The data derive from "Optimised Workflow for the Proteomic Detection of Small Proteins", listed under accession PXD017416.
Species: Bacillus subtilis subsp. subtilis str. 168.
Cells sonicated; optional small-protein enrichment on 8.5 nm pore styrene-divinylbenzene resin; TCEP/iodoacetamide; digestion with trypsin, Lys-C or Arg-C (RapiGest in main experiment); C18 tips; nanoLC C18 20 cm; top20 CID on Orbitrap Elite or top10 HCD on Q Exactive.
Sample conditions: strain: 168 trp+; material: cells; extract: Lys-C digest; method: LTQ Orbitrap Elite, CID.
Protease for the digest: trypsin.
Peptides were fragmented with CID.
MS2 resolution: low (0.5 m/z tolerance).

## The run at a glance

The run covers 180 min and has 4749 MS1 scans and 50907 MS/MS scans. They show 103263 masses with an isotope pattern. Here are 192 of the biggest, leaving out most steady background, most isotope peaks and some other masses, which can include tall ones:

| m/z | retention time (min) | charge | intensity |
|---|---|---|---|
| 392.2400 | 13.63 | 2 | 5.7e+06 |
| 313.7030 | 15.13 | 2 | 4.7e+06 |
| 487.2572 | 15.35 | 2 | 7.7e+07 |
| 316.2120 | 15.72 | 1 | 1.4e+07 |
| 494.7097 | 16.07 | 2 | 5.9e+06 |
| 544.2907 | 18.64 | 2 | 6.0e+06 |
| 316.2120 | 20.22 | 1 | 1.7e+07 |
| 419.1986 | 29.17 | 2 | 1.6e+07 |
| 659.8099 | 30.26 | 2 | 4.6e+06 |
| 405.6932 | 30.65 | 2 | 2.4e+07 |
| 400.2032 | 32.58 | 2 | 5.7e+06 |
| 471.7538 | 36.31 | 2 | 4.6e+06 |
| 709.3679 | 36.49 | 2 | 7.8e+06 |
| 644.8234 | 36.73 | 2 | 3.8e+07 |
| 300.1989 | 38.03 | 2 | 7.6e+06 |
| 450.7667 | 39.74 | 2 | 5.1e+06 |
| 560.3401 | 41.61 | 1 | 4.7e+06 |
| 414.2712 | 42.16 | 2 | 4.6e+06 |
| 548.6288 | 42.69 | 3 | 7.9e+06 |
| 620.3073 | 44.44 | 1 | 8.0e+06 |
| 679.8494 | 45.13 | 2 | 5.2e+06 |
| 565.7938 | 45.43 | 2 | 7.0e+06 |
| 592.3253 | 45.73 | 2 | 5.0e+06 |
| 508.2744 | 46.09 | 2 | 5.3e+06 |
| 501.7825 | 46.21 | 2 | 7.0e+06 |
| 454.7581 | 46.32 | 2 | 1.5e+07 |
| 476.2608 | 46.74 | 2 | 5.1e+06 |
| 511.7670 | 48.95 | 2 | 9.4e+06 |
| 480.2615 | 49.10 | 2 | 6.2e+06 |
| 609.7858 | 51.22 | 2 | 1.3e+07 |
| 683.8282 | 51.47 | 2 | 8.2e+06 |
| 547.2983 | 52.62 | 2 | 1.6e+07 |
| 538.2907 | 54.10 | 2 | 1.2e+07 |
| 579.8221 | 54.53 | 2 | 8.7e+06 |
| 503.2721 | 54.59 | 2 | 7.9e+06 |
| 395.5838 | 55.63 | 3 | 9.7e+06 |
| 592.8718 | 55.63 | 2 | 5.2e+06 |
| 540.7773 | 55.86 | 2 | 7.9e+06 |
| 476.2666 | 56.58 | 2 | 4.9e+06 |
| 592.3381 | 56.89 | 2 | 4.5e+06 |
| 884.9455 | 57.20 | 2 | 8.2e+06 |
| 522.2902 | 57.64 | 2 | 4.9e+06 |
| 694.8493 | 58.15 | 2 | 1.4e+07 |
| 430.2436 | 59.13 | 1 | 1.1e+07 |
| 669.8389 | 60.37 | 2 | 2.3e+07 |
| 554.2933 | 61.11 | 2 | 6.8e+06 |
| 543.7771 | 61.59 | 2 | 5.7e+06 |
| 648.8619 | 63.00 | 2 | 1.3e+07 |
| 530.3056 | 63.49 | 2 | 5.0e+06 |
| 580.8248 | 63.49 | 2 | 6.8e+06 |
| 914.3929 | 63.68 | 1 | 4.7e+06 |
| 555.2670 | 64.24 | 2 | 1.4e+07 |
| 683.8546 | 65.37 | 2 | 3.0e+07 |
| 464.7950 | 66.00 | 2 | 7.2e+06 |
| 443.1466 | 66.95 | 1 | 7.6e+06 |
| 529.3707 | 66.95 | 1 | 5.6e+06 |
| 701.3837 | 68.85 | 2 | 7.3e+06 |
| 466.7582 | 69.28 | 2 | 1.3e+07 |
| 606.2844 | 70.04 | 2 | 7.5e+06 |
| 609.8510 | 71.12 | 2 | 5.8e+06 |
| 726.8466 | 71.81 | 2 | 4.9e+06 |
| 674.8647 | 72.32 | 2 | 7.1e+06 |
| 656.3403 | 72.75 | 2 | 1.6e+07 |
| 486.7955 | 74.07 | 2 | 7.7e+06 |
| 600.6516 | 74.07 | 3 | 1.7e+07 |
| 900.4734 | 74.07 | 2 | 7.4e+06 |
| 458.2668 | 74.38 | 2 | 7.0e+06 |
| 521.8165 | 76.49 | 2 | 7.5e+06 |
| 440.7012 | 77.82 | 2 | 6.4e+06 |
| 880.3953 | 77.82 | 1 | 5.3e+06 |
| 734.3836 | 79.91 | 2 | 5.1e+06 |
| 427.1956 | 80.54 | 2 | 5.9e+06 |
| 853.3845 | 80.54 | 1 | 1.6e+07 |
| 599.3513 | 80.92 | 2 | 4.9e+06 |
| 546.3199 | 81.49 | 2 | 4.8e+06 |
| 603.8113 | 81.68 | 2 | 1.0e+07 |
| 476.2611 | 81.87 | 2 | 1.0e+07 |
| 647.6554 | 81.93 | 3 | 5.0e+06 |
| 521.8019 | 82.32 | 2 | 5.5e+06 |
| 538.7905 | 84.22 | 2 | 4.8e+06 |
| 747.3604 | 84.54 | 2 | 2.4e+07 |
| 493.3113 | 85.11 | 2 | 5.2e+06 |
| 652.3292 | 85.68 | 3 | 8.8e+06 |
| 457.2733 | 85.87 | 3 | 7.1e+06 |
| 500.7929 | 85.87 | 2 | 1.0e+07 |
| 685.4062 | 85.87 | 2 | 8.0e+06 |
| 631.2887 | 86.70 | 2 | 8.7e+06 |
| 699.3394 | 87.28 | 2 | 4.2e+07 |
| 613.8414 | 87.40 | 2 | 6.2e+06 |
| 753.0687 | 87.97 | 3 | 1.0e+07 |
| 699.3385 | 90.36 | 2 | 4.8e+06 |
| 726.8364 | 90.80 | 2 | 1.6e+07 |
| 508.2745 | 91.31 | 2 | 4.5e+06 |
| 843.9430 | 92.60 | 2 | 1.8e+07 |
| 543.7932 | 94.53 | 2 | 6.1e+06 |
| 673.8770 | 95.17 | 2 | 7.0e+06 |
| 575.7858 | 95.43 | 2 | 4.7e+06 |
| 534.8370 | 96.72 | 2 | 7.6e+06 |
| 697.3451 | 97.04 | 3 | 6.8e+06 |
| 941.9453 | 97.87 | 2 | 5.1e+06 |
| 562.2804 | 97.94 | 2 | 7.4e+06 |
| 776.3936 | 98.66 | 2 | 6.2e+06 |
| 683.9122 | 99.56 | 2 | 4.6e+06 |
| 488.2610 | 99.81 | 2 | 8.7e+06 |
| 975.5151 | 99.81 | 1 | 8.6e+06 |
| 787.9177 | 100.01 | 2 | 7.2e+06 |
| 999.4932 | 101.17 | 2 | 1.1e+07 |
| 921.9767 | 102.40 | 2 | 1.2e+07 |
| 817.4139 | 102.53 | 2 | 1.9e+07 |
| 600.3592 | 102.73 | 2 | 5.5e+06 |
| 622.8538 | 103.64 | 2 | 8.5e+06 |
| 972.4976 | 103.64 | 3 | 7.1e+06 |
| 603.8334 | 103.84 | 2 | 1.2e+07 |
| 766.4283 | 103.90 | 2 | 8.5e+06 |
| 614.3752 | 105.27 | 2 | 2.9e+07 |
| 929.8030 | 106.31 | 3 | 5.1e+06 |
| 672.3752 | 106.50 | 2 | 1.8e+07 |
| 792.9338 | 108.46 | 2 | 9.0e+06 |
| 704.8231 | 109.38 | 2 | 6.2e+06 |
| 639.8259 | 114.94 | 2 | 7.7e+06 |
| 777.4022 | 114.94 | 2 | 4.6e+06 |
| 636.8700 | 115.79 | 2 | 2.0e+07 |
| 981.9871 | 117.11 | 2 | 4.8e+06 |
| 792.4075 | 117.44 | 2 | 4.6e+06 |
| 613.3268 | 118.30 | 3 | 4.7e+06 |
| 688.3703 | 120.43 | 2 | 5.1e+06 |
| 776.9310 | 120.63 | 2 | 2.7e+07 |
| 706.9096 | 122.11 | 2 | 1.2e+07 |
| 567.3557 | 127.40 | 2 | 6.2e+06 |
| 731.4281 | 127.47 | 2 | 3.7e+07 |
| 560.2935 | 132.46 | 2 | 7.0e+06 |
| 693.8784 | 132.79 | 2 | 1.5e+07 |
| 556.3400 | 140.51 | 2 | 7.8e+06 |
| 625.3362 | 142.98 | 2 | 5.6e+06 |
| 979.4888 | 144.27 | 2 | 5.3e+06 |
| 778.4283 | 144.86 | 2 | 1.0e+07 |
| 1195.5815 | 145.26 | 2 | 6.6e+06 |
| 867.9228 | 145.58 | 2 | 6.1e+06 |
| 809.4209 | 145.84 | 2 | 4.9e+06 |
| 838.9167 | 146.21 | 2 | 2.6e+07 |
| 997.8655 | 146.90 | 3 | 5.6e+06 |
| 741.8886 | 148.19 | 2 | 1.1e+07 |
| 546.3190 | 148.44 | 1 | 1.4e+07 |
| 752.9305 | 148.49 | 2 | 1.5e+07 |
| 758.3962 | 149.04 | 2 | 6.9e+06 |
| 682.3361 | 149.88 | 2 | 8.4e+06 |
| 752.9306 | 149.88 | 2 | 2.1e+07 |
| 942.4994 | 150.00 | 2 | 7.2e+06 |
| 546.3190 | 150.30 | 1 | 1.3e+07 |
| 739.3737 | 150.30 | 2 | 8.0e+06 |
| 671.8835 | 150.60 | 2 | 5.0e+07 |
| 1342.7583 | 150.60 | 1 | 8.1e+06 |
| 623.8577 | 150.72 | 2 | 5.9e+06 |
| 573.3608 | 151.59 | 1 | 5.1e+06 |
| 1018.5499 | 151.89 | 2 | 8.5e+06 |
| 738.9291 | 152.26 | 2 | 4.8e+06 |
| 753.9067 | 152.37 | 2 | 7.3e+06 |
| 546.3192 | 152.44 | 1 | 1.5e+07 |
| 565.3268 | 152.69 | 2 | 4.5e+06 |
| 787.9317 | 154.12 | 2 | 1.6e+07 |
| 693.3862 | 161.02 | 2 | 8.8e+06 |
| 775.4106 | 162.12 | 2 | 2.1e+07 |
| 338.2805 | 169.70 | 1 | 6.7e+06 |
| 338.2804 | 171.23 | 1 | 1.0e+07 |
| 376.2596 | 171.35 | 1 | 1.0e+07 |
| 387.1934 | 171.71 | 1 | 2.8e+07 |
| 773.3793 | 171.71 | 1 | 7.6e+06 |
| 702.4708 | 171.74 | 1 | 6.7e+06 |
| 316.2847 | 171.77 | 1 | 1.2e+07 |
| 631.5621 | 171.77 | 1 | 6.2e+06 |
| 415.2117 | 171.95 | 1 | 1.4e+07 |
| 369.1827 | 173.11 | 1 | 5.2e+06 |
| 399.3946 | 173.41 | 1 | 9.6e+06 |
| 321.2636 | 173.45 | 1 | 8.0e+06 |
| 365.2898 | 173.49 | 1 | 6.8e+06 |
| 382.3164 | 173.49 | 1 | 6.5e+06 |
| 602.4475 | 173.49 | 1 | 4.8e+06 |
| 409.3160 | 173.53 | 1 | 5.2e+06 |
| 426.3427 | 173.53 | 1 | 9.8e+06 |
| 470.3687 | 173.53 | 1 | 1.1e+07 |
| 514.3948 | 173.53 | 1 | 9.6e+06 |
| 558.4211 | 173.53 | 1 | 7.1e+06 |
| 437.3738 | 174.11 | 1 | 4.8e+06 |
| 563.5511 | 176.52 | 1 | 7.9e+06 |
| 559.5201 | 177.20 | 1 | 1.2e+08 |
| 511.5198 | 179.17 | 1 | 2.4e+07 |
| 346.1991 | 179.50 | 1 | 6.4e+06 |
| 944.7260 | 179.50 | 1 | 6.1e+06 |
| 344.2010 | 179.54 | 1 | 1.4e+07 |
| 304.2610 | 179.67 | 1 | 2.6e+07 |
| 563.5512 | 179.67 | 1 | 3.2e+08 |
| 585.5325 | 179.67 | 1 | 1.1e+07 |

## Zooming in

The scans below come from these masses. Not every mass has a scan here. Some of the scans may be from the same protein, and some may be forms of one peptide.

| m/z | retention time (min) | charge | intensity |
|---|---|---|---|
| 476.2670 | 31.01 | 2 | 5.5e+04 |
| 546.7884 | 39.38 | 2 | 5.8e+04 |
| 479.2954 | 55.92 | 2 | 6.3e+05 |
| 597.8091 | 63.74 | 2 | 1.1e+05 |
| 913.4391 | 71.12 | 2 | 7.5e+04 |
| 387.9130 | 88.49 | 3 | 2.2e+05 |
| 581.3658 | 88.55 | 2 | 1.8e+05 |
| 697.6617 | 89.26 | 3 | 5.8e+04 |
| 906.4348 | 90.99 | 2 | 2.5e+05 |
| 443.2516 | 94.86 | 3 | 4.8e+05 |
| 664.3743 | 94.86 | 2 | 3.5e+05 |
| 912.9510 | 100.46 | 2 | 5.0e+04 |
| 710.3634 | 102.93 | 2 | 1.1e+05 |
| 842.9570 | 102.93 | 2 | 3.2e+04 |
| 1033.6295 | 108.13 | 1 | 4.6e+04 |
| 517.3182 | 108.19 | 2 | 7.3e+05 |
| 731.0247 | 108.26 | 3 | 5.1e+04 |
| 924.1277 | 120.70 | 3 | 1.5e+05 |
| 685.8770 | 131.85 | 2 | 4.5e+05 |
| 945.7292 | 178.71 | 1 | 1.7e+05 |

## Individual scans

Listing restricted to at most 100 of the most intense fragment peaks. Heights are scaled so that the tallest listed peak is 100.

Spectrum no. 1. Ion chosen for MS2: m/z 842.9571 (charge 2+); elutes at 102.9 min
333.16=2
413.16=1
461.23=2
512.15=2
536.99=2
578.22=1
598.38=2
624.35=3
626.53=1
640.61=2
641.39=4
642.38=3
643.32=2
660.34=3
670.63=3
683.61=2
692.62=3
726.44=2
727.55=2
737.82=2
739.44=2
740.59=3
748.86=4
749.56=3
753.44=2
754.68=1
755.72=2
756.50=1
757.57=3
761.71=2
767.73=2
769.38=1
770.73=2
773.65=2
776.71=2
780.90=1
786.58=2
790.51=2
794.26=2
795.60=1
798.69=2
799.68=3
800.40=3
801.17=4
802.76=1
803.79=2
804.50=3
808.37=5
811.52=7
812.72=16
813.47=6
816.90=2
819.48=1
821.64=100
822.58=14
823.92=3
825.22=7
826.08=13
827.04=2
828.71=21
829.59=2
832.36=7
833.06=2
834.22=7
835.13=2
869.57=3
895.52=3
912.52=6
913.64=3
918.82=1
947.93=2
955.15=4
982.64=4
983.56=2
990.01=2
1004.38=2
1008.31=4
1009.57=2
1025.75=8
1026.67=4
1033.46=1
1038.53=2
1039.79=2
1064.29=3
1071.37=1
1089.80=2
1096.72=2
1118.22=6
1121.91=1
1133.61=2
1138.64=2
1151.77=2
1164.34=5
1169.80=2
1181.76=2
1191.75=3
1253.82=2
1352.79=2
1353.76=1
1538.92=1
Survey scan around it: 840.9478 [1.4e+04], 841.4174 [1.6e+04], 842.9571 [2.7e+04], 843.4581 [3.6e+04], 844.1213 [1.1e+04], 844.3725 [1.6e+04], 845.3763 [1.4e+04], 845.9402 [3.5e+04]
Peptide: STLMNILTGLHK[Carbamyl]ADK
Reliability: highly likely, 85%
Labelled peaks: 333.16: y3+, 624.35: y5-NH3+, 641.39: y5+, 660.34: b6+, 811.52: y7+, 895.52: y8-NH3+, 912.52: y8+, 1025.75: y9+, 1181.76: b11+, 1352.79: b12+, 1353.76: b12+ M+1

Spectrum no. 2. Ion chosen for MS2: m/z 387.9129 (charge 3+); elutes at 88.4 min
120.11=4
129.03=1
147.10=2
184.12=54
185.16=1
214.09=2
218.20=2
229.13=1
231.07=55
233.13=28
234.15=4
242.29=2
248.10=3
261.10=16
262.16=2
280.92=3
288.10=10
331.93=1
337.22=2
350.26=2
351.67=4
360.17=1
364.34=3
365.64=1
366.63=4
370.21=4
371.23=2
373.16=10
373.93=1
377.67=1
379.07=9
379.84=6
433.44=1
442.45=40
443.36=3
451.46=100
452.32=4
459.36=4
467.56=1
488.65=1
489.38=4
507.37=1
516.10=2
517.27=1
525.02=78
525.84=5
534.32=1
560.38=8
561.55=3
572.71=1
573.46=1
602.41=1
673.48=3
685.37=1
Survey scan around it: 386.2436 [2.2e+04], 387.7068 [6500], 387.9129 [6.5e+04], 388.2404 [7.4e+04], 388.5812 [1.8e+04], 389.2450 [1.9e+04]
Peptide: LFEVITALKK
Reliability: almost certain, 99%
Labelled peaks: 120.11: imm F, 233.13: a2+, 261.10: b2+, 280.92: y5++, 370.21: y3-H2O+, 373.16: b3-NH3+, 379.07: b7-H2O++, 451.46: y8++, 459.36: y4+, 489.38: b4+, 525.02: y9++, 560.38: y5+, 561.55: y5+ M+1, 673.48: y6+

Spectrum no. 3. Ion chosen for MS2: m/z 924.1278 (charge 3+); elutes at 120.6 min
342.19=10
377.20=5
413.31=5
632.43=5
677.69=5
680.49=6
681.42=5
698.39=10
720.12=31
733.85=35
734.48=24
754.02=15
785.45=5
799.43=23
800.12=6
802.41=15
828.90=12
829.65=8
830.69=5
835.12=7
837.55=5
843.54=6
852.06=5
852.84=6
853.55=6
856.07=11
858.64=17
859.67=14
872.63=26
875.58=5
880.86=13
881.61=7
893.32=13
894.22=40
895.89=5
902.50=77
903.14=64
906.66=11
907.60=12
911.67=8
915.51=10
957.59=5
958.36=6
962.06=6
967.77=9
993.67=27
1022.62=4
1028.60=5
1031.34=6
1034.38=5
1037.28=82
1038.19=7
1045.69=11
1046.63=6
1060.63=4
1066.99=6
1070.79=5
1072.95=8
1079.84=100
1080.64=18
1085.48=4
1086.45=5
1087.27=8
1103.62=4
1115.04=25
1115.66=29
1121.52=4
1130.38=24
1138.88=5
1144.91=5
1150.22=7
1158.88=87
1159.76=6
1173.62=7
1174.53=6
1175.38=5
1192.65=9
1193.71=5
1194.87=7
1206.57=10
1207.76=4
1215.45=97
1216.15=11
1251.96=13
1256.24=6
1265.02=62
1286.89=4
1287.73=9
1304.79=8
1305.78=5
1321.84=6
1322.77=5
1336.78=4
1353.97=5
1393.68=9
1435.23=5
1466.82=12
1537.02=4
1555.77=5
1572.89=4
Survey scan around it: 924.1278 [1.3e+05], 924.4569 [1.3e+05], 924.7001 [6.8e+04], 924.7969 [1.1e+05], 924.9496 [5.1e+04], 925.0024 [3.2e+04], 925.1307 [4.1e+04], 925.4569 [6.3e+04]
Peptide: NQVLSGVSFQLMPGEVHALMGENGAGK
Reliability: highly likely, 90%
Labelled peaks: 342.19: b3+, 632.43: y7+, 698.39: b7+, 733.85: y15++, 785.45: b8+, 799.43: y16++, 856.07: y17++, 915.51: b9-NH3+, 993.67: y19++, 1037.28: y20++, 1060.63: b10+, 1086.45: y21++, 1115.04: y22++, 1158.88: y23++, 1173.62: b11+, 1174.53: b11+ M+1, 1215.45: y24++, 1265.02: y25++, 1287.73: b12-NH3+, 1304.79: b12+, 1305.78: b12+ M+1, 1466.82: y15+

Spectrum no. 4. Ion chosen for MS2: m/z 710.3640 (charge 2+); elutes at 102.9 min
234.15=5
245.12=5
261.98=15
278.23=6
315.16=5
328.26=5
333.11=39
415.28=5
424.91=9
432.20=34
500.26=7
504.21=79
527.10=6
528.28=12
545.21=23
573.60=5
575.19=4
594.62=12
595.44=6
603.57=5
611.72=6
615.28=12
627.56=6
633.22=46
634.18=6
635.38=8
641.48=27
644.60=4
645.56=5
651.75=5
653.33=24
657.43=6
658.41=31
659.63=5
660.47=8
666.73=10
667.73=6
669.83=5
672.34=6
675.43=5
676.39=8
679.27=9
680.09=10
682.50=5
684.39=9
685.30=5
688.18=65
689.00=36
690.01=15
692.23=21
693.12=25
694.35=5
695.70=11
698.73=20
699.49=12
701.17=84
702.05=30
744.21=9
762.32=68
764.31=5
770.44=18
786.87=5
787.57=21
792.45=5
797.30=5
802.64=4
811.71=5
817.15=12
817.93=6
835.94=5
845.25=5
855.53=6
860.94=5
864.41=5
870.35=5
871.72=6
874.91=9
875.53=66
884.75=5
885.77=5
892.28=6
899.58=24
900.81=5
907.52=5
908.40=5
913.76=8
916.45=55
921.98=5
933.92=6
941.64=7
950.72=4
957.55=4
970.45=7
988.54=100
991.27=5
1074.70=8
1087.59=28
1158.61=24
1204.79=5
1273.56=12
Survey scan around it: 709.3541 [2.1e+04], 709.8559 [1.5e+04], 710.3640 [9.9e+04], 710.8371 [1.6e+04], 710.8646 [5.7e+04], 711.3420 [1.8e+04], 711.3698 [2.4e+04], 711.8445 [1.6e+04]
Peptide: NFAVLLEEPEMK
Reliability: almost certain, 99%
Labelled peaks: 234.15: a2+, 245.12: b2-NH3+, 261.98: b2+, 278.23: y2+, 315.16: b3-H2O+, 333.11: b3+, 415.28: b4-NH3+, 432.20: b4+, 504.21: y4+, 528.28: b5-NH3+, 545.21: b5+, 615.28: y5-H2O+, 633.22: y5+, 634.18: y5+ M+1, 653.33: y11++, 658.41: b6+, 701.17: precursor-H2O++, 744.21: y6-H2O+, 762.32: y6+, 770.44: b7-NH3+, 875.53: y7+, 916.45: b8+, 970.45: y8-H2O+, 988.54: y8+, 1087.59: y9+, 1158.61: y10+, 1273.56: b11+

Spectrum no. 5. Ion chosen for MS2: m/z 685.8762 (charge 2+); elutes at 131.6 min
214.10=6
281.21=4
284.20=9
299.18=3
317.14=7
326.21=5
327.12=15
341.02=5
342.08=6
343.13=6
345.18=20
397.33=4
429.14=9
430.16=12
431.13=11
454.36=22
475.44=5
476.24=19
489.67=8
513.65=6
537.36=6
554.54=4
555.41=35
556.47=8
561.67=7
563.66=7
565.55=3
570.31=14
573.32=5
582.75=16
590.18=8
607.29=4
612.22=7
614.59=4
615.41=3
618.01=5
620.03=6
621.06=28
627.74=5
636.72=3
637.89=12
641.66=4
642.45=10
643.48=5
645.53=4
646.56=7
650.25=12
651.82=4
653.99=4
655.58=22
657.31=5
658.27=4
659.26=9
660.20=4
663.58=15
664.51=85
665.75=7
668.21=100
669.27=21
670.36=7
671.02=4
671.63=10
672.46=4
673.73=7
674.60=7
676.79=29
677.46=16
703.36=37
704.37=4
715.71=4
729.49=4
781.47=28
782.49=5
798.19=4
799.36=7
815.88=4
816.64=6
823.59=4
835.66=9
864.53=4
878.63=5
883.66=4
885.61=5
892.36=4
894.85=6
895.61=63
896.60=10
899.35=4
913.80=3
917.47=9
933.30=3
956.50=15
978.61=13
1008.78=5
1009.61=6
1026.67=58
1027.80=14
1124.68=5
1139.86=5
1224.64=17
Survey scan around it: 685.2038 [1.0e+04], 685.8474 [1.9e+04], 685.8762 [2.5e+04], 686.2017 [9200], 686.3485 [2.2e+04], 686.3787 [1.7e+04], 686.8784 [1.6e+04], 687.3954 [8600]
Peptide: [Carbamyl]-STLMNILTGLHK
Reliability: highly likely, 90%
Labelled peaks: 214.10: b2-H2O+, 284.20: y2+, 317.14: a3+, 327.12: b3-H2O+, 345.18: b3+, 397.33: y3+, 454.36: y4+, 476.24: b4+, 537.36: y5-H2O+, 555.41: y5+, 556.47: y5+ M+1, 570.31: y10++, 573.32: b5-NH3+, 590.18: b5+, 621.06: y11++, 676.79: precursor-H2O++, 703.36: b6+, 704.37: b6+ M+1, 781.47: y7+, 782.49: y7+ M+1, 799.36: b7-NH3+, 895.61: y8+, 896.60: y8+ M+1, 917.47: b8+, 956.50: b9-H2O+, 1009.61: y9-NH3+, 1026.67: y9+, 1027.80: y9+ M+1, 1224.64: b11+

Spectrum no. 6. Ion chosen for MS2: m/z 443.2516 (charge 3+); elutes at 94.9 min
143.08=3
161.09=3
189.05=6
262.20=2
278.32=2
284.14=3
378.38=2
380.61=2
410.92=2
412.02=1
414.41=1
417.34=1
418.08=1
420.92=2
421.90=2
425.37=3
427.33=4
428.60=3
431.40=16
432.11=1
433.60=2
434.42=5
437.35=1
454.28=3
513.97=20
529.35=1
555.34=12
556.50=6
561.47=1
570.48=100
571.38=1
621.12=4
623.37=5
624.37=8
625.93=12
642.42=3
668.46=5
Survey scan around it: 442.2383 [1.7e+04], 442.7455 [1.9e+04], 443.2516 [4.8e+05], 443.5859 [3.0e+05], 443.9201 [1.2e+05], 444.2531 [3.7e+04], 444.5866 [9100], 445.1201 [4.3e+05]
Against scan 5, the neutral mass is about 43.00 Da lighter. Shared peaks include scan 5's y4+, y5+, y10++ and y11++.
Peptide: STLMNILTGLHK
Reliability: almost certain, 99%
Labelled peaks: 161.09: a2+, 189.05: b2+, 378.38: b7-H2O++, 454.28: y4+, 513.97: y9++ or b10-H2O++, 555.34: y5+, 570.48: y10++, 621.12: y11++, 642.42: b6-H2O+, 668.46: y6+

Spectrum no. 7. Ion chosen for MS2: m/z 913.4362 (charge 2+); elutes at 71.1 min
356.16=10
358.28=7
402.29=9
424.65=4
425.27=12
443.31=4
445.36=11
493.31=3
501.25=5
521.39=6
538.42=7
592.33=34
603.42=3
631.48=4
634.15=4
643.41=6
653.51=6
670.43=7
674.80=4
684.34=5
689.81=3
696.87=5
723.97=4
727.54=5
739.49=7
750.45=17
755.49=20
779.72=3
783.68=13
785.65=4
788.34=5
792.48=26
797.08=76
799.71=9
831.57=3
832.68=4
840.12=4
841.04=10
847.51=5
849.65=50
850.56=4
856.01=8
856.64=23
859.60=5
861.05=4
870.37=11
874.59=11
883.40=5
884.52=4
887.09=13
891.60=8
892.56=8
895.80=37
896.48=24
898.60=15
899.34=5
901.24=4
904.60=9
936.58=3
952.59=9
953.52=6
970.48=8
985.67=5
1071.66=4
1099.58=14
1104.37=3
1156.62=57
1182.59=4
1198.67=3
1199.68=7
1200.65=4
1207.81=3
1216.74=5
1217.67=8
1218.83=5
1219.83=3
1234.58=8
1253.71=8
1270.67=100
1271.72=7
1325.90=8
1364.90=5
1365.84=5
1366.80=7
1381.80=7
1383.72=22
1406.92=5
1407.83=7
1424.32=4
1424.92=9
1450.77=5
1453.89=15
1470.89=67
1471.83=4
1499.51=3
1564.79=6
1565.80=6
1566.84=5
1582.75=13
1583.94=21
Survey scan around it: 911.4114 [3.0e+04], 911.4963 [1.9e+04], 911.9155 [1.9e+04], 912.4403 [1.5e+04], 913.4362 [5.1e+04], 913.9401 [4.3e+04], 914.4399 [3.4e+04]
Peptide: [Carbamidomethyl]-GQISINGNETYFSNPK
Reliability: about even, 55%
Labelled peaks: 356.16: b3+, 358.28: y3+, 425.27: b4-H2O+, 443.31: b4+, 445.36: y4+, 493.31: y8++, 538.42: b5-H2O+, 592.33: y5+, 653.51: b6-NH3+, 670.43: b6+, 727.54: b7+, 755.49: y6+, 783.68: y14-H2O++, 792.48: y14++, 856.64: y7+ or y15++, 904.60: precursor-H2O++, 952.59: b9-H2O+, 970.48: b9+, 985.67: y8+, 1071.66: b10+, 1099.58: y9+, 1156.62: y10+, 1216.74: b11-H2O+, 1217.67: b11-NH3+, 1218.83: b11-NH3+ M+1, 1234.58: b11+, 1253.71: y11-NH3+, 1270.67: y11+, 1271.72: y11+ M+1, 1366.80: y12-NH3+, 1381.80: b12+, 1383.72: y12+, 1450.77: b13-H2O+, 1470.89: y13+, 1471.83: y13+ M+1, 1564.79: b14-H2O+, 1582.75: b14+, 1583.94: y14+

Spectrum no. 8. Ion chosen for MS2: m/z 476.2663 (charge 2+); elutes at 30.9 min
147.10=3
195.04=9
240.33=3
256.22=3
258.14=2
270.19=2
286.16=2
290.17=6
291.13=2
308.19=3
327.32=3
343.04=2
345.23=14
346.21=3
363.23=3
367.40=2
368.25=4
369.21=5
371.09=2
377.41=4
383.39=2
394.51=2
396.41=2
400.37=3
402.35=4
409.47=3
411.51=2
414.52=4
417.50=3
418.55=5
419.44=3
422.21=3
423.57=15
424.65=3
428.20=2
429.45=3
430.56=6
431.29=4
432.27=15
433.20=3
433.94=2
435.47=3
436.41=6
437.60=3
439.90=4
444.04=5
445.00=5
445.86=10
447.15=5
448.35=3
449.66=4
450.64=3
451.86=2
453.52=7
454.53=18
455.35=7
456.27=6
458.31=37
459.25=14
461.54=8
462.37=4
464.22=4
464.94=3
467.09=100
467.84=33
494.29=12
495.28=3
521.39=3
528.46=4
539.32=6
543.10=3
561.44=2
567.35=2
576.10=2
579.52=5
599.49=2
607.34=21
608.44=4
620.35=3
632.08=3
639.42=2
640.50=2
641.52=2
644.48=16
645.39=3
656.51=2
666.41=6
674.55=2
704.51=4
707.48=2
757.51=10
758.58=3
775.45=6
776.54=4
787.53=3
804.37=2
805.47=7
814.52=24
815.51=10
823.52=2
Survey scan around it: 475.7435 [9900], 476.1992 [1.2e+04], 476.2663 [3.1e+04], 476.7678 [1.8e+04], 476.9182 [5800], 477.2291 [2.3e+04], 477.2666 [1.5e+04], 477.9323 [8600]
Peptide: HGLGELPTK
Reliability: almost certain, 99%
Labelled peaks: 147.10: y1+, 195.04: b2+, 290.17: b3-H2O+, 308.19: b3+, 345.23: y3+, 458.31: y4+, 459.25: y4+ M+1, 467.09: precursor-H2O++, 494.29: b5+, 495.28: b5+ M+1, 607.34: b6+, 608.44: b6+ M+1, 644.48: y6+, 645.39: y6+ M+1, 704.51: b7+, 757.51: y7+, 758.58: y7+ M+1, 787.53: b8-H2O+, 805.47: b8+, 814.52: y8+, 815.51: y8+ M+1

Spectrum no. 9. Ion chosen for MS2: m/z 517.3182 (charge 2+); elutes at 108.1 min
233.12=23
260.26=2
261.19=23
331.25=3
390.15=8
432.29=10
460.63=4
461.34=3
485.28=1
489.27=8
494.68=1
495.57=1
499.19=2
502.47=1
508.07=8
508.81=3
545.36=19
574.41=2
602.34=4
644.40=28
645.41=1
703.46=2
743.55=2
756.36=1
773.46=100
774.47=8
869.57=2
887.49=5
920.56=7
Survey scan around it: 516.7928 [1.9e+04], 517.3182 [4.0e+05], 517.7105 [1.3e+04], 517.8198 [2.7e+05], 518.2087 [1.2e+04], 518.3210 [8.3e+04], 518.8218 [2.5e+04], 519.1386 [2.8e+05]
Against scan 2, this peptide measures about 128.10 Da lighter. Recurring here: that scan's b2+ and b4+. Shifted by that mass: scan 2's y4+ to 331.25 (y3+ here), y5+ to 432.29 (y4+ here), y6+ to 545.36 (y5+ here).
Peptide: LFEVITALK
Reliability: almost certain, 99%
Labelled peaks: 233.12: a2+, 260.26: y2+, 261.19: b2+, 331.25: y3+, 390.15: b3+, 432.29: y4+, 489.27: b4+, 545.36: y5+, 602.34: b5+, 644.40: y6+, 645.41: y6+ M+1, 703.46: b6+, 773.46: y7+, 774.47: b7+, 887.49: b8+, 920.56: y8+

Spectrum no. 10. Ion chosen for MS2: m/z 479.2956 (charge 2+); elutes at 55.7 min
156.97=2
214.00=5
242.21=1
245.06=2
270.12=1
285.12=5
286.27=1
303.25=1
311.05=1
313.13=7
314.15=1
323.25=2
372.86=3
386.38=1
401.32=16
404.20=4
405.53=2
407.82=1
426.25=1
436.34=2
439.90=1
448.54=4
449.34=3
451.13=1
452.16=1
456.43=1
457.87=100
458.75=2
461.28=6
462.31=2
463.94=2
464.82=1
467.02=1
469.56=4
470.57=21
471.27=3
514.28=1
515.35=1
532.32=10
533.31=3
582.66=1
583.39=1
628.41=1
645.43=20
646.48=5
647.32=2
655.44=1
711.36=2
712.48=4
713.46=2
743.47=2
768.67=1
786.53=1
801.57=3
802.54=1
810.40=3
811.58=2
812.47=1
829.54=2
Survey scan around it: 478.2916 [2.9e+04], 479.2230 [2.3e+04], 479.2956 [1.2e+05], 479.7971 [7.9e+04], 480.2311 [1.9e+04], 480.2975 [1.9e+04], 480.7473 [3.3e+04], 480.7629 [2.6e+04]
Peptide: [Carbamyl]-LGVLQTRK
Reliability: highly likely, 90%
Labelled peaks: 214.00: b2+, 313.13: b3+, 323.25: y5++, 372.86: y6++, 401.32: y7++, 404.20: y3+, 470.57: precursor-H2O++, 532.32: y4+, 533.31: y4+ M+1, 645.43: y5+, 646.48: y5+ M+1, 801.57: y7+, 802.54: y7+ M+1

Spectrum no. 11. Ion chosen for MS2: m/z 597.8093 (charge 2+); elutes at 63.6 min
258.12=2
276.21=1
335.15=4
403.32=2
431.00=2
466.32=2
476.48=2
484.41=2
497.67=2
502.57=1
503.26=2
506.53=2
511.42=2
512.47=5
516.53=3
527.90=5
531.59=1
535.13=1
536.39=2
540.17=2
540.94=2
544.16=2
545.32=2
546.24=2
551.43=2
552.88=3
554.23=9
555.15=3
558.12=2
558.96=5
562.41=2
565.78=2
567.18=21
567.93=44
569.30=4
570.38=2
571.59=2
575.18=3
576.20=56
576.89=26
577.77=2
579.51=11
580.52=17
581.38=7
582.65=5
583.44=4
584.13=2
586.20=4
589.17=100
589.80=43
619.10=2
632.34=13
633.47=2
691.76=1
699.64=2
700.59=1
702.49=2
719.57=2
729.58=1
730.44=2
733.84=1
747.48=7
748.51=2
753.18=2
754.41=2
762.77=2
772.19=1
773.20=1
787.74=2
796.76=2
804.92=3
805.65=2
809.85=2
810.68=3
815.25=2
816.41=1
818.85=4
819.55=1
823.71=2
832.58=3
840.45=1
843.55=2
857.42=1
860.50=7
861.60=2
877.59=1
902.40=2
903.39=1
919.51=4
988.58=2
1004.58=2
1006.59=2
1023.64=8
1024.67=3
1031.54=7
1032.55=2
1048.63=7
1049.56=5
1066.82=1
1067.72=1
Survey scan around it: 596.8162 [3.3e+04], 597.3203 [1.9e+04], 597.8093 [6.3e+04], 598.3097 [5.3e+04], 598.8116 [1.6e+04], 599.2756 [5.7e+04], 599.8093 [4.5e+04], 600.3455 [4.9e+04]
Peptide: [Carbamyl]-QYLDRLSEK
Reliability: highly likely, 85%
Labelled peaks: 335.15: b2+, 589.17: precursor-H2O++, 632.34: y5+, 633.47: y5+ M+1, 747.48: y6+, 748.51: y6+ M+1, 832.58: b6+, 860.50: y7+, 861.60: y7+ M+1, 919.51: b7+, 1023.64: y8+, 1024.67: y8+ M+1, 1031.54: b8-NH3+, 1032.55: b8-NH3+ M+1, 1048.63: b8+, 1049.56: b8+ M+1

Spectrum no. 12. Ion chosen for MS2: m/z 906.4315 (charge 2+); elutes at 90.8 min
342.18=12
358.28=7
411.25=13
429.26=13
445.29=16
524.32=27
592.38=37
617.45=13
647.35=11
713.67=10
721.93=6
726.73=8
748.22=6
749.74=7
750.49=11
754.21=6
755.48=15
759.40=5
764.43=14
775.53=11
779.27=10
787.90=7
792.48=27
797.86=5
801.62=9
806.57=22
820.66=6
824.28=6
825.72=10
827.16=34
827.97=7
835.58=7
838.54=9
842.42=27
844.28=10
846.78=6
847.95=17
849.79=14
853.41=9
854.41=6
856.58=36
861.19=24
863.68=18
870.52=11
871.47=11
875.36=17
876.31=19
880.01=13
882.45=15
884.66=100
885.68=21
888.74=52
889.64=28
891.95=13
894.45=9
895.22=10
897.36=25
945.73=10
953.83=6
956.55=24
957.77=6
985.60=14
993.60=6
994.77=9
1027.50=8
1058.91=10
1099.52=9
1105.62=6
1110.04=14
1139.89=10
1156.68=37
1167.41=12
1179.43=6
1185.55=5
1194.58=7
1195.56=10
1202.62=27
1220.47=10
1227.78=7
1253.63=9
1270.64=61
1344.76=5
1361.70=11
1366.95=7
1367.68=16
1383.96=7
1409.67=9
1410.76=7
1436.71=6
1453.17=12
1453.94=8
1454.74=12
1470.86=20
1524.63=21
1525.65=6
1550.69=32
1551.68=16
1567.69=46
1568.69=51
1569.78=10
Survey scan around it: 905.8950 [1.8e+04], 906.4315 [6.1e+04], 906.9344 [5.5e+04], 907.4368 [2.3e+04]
Peptide: [Carbamyl]-GQISINGNETYFSNPK
Reliability: highly likely, 85%
Labelled peaks: 342.18: b3+, 358.28: y3+, 411.25: b4-H2O+, 429.26: b4+, 445.29: y4+, 524.32: b5-H2O+, 592.38: y5+, 713.67: b7+, 755.48: y6+, 792.48: y14++, 838.54: y7-H2O+, 856.58: y7+, 897.36: precursor-H2O++, 956.55: b9+, 985.60: y8+, 1099.52: y9+, 1156.68: y10+, 1202.62: b11-H2O+, 1220.47: b11+, 1253.63: y11-NH3+, 1270.64: y11+, 1367.68: b12+, 1436.71: b13-H2O+, 1454.74: b13+, 1470.86: y13+, 1550.69: b14-H2O+, 1551.68: b14-H2O+ M+1, 1568.69: b14+, 1569.78: b14+ M+1

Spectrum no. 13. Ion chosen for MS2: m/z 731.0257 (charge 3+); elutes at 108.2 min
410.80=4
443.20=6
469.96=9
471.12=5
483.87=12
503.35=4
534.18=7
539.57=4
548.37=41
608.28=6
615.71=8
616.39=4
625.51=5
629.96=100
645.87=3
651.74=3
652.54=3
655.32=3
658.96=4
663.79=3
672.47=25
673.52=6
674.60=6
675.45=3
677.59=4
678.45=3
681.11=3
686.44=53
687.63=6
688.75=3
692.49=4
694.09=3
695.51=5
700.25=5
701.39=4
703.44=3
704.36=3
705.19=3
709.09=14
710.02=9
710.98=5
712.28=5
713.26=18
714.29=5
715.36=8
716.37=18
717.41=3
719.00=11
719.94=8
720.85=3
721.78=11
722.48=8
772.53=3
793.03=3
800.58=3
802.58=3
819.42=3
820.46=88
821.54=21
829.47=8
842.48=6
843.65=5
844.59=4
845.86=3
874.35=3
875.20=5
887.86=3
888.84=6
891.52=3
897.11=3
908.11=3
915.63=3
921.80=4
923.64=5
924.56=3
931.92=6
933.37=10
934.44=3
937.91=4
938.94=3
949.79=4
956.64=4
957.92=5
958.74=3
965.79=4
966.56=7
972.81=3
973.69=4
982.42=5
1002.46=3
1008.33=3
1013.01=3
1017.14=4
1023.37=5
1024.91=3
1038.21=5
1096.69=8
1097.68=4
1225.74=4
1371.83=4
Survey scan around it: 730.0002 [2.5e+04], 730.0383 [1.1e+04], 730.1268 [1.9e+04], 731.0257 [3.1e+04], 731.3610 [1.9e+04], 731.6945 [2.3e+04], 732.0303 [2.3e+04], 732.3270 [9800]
Peptide: [Carbamyl]-VYRYFGHEYIPAFQTEK
Reliability: highly likely, 85%
Labelled peaks: 483.87: b7++, 548.37: b8++, 629.96: b9++, 686.44: b10++, 772.53: b5+, 820.46: y7+, 821.54: y7+ M+1, 829.47: b6+, 966.56: b7+, 1096.69: y9+, 1097.68: y9+ M+1, 1225.74: y10+

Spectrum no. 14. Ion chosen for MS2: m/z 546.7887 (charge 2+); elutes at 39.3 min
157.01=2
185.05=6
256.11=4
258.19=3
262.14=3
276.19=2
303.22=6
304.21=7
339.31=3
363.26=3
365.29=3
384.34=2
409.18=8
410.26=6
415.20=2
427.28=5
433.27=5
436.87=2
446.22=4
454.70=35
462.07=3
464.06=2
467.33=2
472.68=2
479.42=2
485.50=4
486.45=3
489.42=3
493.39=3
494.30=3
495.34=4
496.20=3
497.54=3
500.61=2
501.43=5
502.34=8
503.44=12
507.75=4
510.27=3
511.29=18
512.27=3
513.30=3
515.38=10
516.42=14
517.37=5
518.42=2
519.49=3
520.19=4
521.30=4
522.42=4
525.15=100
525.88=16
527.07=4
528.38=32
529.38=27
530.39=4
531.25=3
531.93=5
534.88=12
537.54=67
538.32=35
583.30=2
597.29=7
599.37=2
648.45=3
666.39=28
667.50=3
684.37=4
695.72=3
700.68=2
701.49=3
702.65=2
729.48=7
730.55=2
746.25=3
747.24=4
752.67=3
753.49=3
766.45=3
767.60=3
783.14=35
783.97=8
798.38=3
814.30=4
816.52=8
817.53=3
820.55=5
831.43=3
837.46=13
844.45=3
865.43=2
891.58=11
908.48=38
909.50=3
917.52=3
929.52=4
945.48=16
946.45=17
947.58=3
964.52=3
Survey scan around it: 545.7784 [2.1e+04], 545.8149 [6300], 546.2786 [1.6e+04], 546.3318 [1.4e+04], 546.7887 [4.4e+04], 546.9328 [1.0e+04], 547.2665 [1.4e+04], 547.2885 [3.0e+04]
Peptide: ALAK[Carbamyl]EQFDK
Reliability: highly likely, 90%
Labelled peaks: 256.11: b3+, 262.14: y2+, 427.28: b4+, 454.70: y7++, 502.34: y8-H2O++, 511.29: y8++, 528.38: a5+, 666.39: y5+, 667.50: y5+ M+1, 684.37: b6+, 831.43: b7+, 837.46: y6+, 908.48: y7+, 909.50: y7+ M+1, 929.52: b8-NH3+, 946.45: b8+, 947.58: b8+ M+1

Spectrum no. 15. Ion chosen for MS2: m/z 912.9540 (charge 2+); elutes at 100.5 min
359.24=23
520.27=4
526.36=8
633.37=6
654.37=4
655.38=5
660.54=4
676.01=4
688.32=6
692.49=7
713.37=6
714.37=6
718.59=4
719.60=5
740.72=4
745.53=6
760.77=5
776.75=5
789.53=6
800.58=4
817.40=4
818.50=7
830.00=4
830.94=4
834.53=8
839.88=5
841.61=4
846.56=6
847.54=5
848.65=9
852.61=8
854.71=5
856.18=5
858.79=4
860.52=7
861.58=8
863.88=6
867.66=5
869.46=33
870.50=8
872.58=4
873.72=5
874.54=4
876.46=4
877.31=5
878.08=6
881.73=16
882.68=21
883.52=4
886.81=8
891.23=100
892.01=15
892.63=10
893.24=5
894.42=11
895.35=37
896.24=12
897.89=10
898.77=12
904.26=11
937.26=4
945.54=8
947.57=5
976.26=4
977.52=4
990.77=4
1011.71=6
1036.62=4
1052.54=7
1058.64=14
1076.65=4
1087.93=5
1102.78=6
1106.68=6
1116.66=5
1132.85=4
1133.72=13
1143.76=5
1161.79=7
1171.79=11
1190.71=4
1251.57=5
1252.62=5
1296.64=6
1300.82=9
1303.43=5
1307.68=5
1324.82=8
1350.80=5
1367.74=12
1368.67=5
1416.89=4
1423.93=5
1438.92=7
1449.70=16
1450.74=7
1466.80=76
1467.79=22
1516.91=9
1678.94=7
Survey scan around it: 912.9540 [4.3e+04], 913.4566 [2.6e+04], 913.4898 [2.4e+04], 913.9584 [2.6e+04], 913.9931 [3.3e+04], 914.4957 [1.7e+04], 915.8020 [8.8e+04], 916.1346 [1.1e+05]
Peptide: [Carbamyl]-SFGNARITGWYAVPDK
Reliability: about even, 50%
Labelled peaks: 359.24: y3+, 520.27: b5+, 692.49: y6+, 789.53: b7+, 860.52: y7-H2O+, 861.58: y7-NH3+, 872.58: b8-H2O+, 904.26: precursor-H2O++, 947.57: b9+, 1036.62: y9+, 1116.66: b10-NH3+, 1133.72: b10+, 1296.64: b11+, 1350.80: b12-NH3+, 1367.74: b12+, 1368.67: b12+ M+1, 1449.70: b13-NH3+, 1450.74: b13-NH3+ M+1, 1466.80: b13+, 1467.79: b13+ M+1, 1678.94: b15+

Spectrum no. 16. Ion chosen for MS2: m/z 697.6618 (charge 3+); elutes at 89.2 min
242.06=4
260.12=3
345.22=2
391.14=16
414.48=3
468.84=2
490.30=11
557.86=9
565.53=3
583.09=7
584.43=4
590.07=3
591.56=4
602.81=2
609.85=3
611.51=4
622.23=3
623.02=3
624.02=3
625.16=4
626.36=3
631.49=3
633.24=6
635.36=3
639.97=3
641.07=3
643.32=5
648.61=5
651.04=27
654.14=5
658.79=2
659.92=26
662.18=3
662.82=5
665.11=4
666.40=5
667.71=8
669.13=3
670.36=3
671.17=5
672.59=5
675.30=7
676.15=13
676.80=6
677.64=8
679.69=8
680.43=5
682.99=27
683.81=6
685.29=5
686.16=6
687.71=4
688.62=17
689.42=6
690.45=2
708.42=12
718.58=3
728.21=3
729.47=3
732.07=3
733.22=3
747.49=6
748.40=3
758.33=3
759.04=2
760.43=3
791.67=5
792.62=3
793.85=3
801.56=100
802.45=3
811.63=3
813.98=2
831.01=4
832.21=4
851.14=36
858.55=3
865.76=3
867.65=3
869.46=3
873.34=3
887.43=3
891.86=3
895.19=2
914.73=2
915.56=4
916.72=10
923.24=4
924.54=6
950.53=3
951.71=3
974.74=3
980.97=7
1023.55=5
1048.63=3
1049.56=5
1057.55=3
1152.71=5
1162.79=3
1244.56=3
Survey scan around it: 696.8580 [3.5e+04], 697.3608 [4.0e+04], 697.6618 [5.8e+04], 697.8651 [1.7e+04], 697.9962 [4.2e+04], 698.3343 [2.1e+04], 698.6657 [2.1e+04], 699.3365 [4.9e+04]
Peptide: [Carbamyl]-SEMVWDGEPVYSRLHRS
Reliability: highly likely, 90%
Labelled peaks: 260.12: b2+, 391.14: b3+, 490.30: b4+, 557.86: y9++, 651.04: y11++, 659.92: b11-H2O++, 676.15: b5+, 708.42: y12++, 801.56: y13++, 851.14: y14++, 916.72: y15++

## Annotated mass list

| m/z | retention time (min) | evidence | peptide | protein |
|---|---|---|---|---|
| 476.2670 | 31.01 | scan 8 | HGLGELPTK | ywdF |
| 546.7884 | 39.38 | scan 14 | ALAK[Carbamyl]EQFDK | rbsA |
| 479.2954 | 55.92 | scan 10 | [Carbamyl]-LGVLQTRK | rbsA |
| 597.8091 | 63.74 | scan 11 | [Carbamyl]-QYLDRLSEK | ywdF |
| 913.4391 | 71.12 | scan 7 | [Carbamidomethyl]-GQISINGNETYFSNPK (uncertain) | rbsA, if the peptide is right |
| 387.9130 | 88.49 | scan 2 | LFEVITALKK | rbsA |
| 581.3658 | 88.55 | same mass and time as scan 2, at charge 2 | LFEVITALKK | rbsA |
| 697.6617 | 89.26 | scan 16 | [Carbamyl]-SEMVWDGEPVYSRLHRS | ywdF |
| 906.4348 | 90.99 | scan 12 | [Carbamyl]-GQISINGNETYFSNPK | rbsA |
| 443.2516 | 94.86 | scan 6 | STLMNILTGLHK | rbsA |
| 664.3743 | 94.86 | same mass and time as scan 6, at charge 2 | STLMNILTGLHK | rbsA |
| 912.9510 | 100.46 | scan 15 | [Carbamyl]-SFGNARITGWYAVPDK (uncertain) | cah, if the peptide is right |
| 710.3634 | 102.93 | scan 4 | NFAVLLEEPEMK | ywdF |
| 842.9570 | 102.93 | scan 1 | STLMNILTGLHK[Carbamyl]ADK | rbsA |
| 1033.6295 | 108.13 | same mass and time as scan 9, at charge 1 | LFEVITALK | rbsA |
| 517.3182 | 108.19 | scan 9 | LFEVITALK | rbsA |
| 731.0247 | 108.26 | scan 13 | [Carbamyl]-VYRYFGHEYIPAFQTEK | cah |
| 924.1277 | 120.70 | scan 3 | NQVLSGVSFQLMPGEVHALMGENGAGK | rbsA |
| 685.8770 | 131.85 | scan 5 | [Carbamyl]-STLMNILTGLHK | rbsA |
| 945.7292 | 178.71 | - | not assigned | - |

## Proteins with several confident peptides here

- Scans 1, 2, 3, 5, 6, 9, 10, 12 and 14: 8 peptides of Ribose import ATP-binding protein RbsA (rbsA, P36947). These scans cover residues 15-72, 108-115, 118-126 and 178-187 of its 493 residues. Scan 7 may belong here too.
- Scans 4, 8, 11 and 16: 4 peptides of Uncharacterized glycosyltransferase YwdF (ywdF, P39614). These scans cover residues 217-246 and 252-268 of its 268 residues.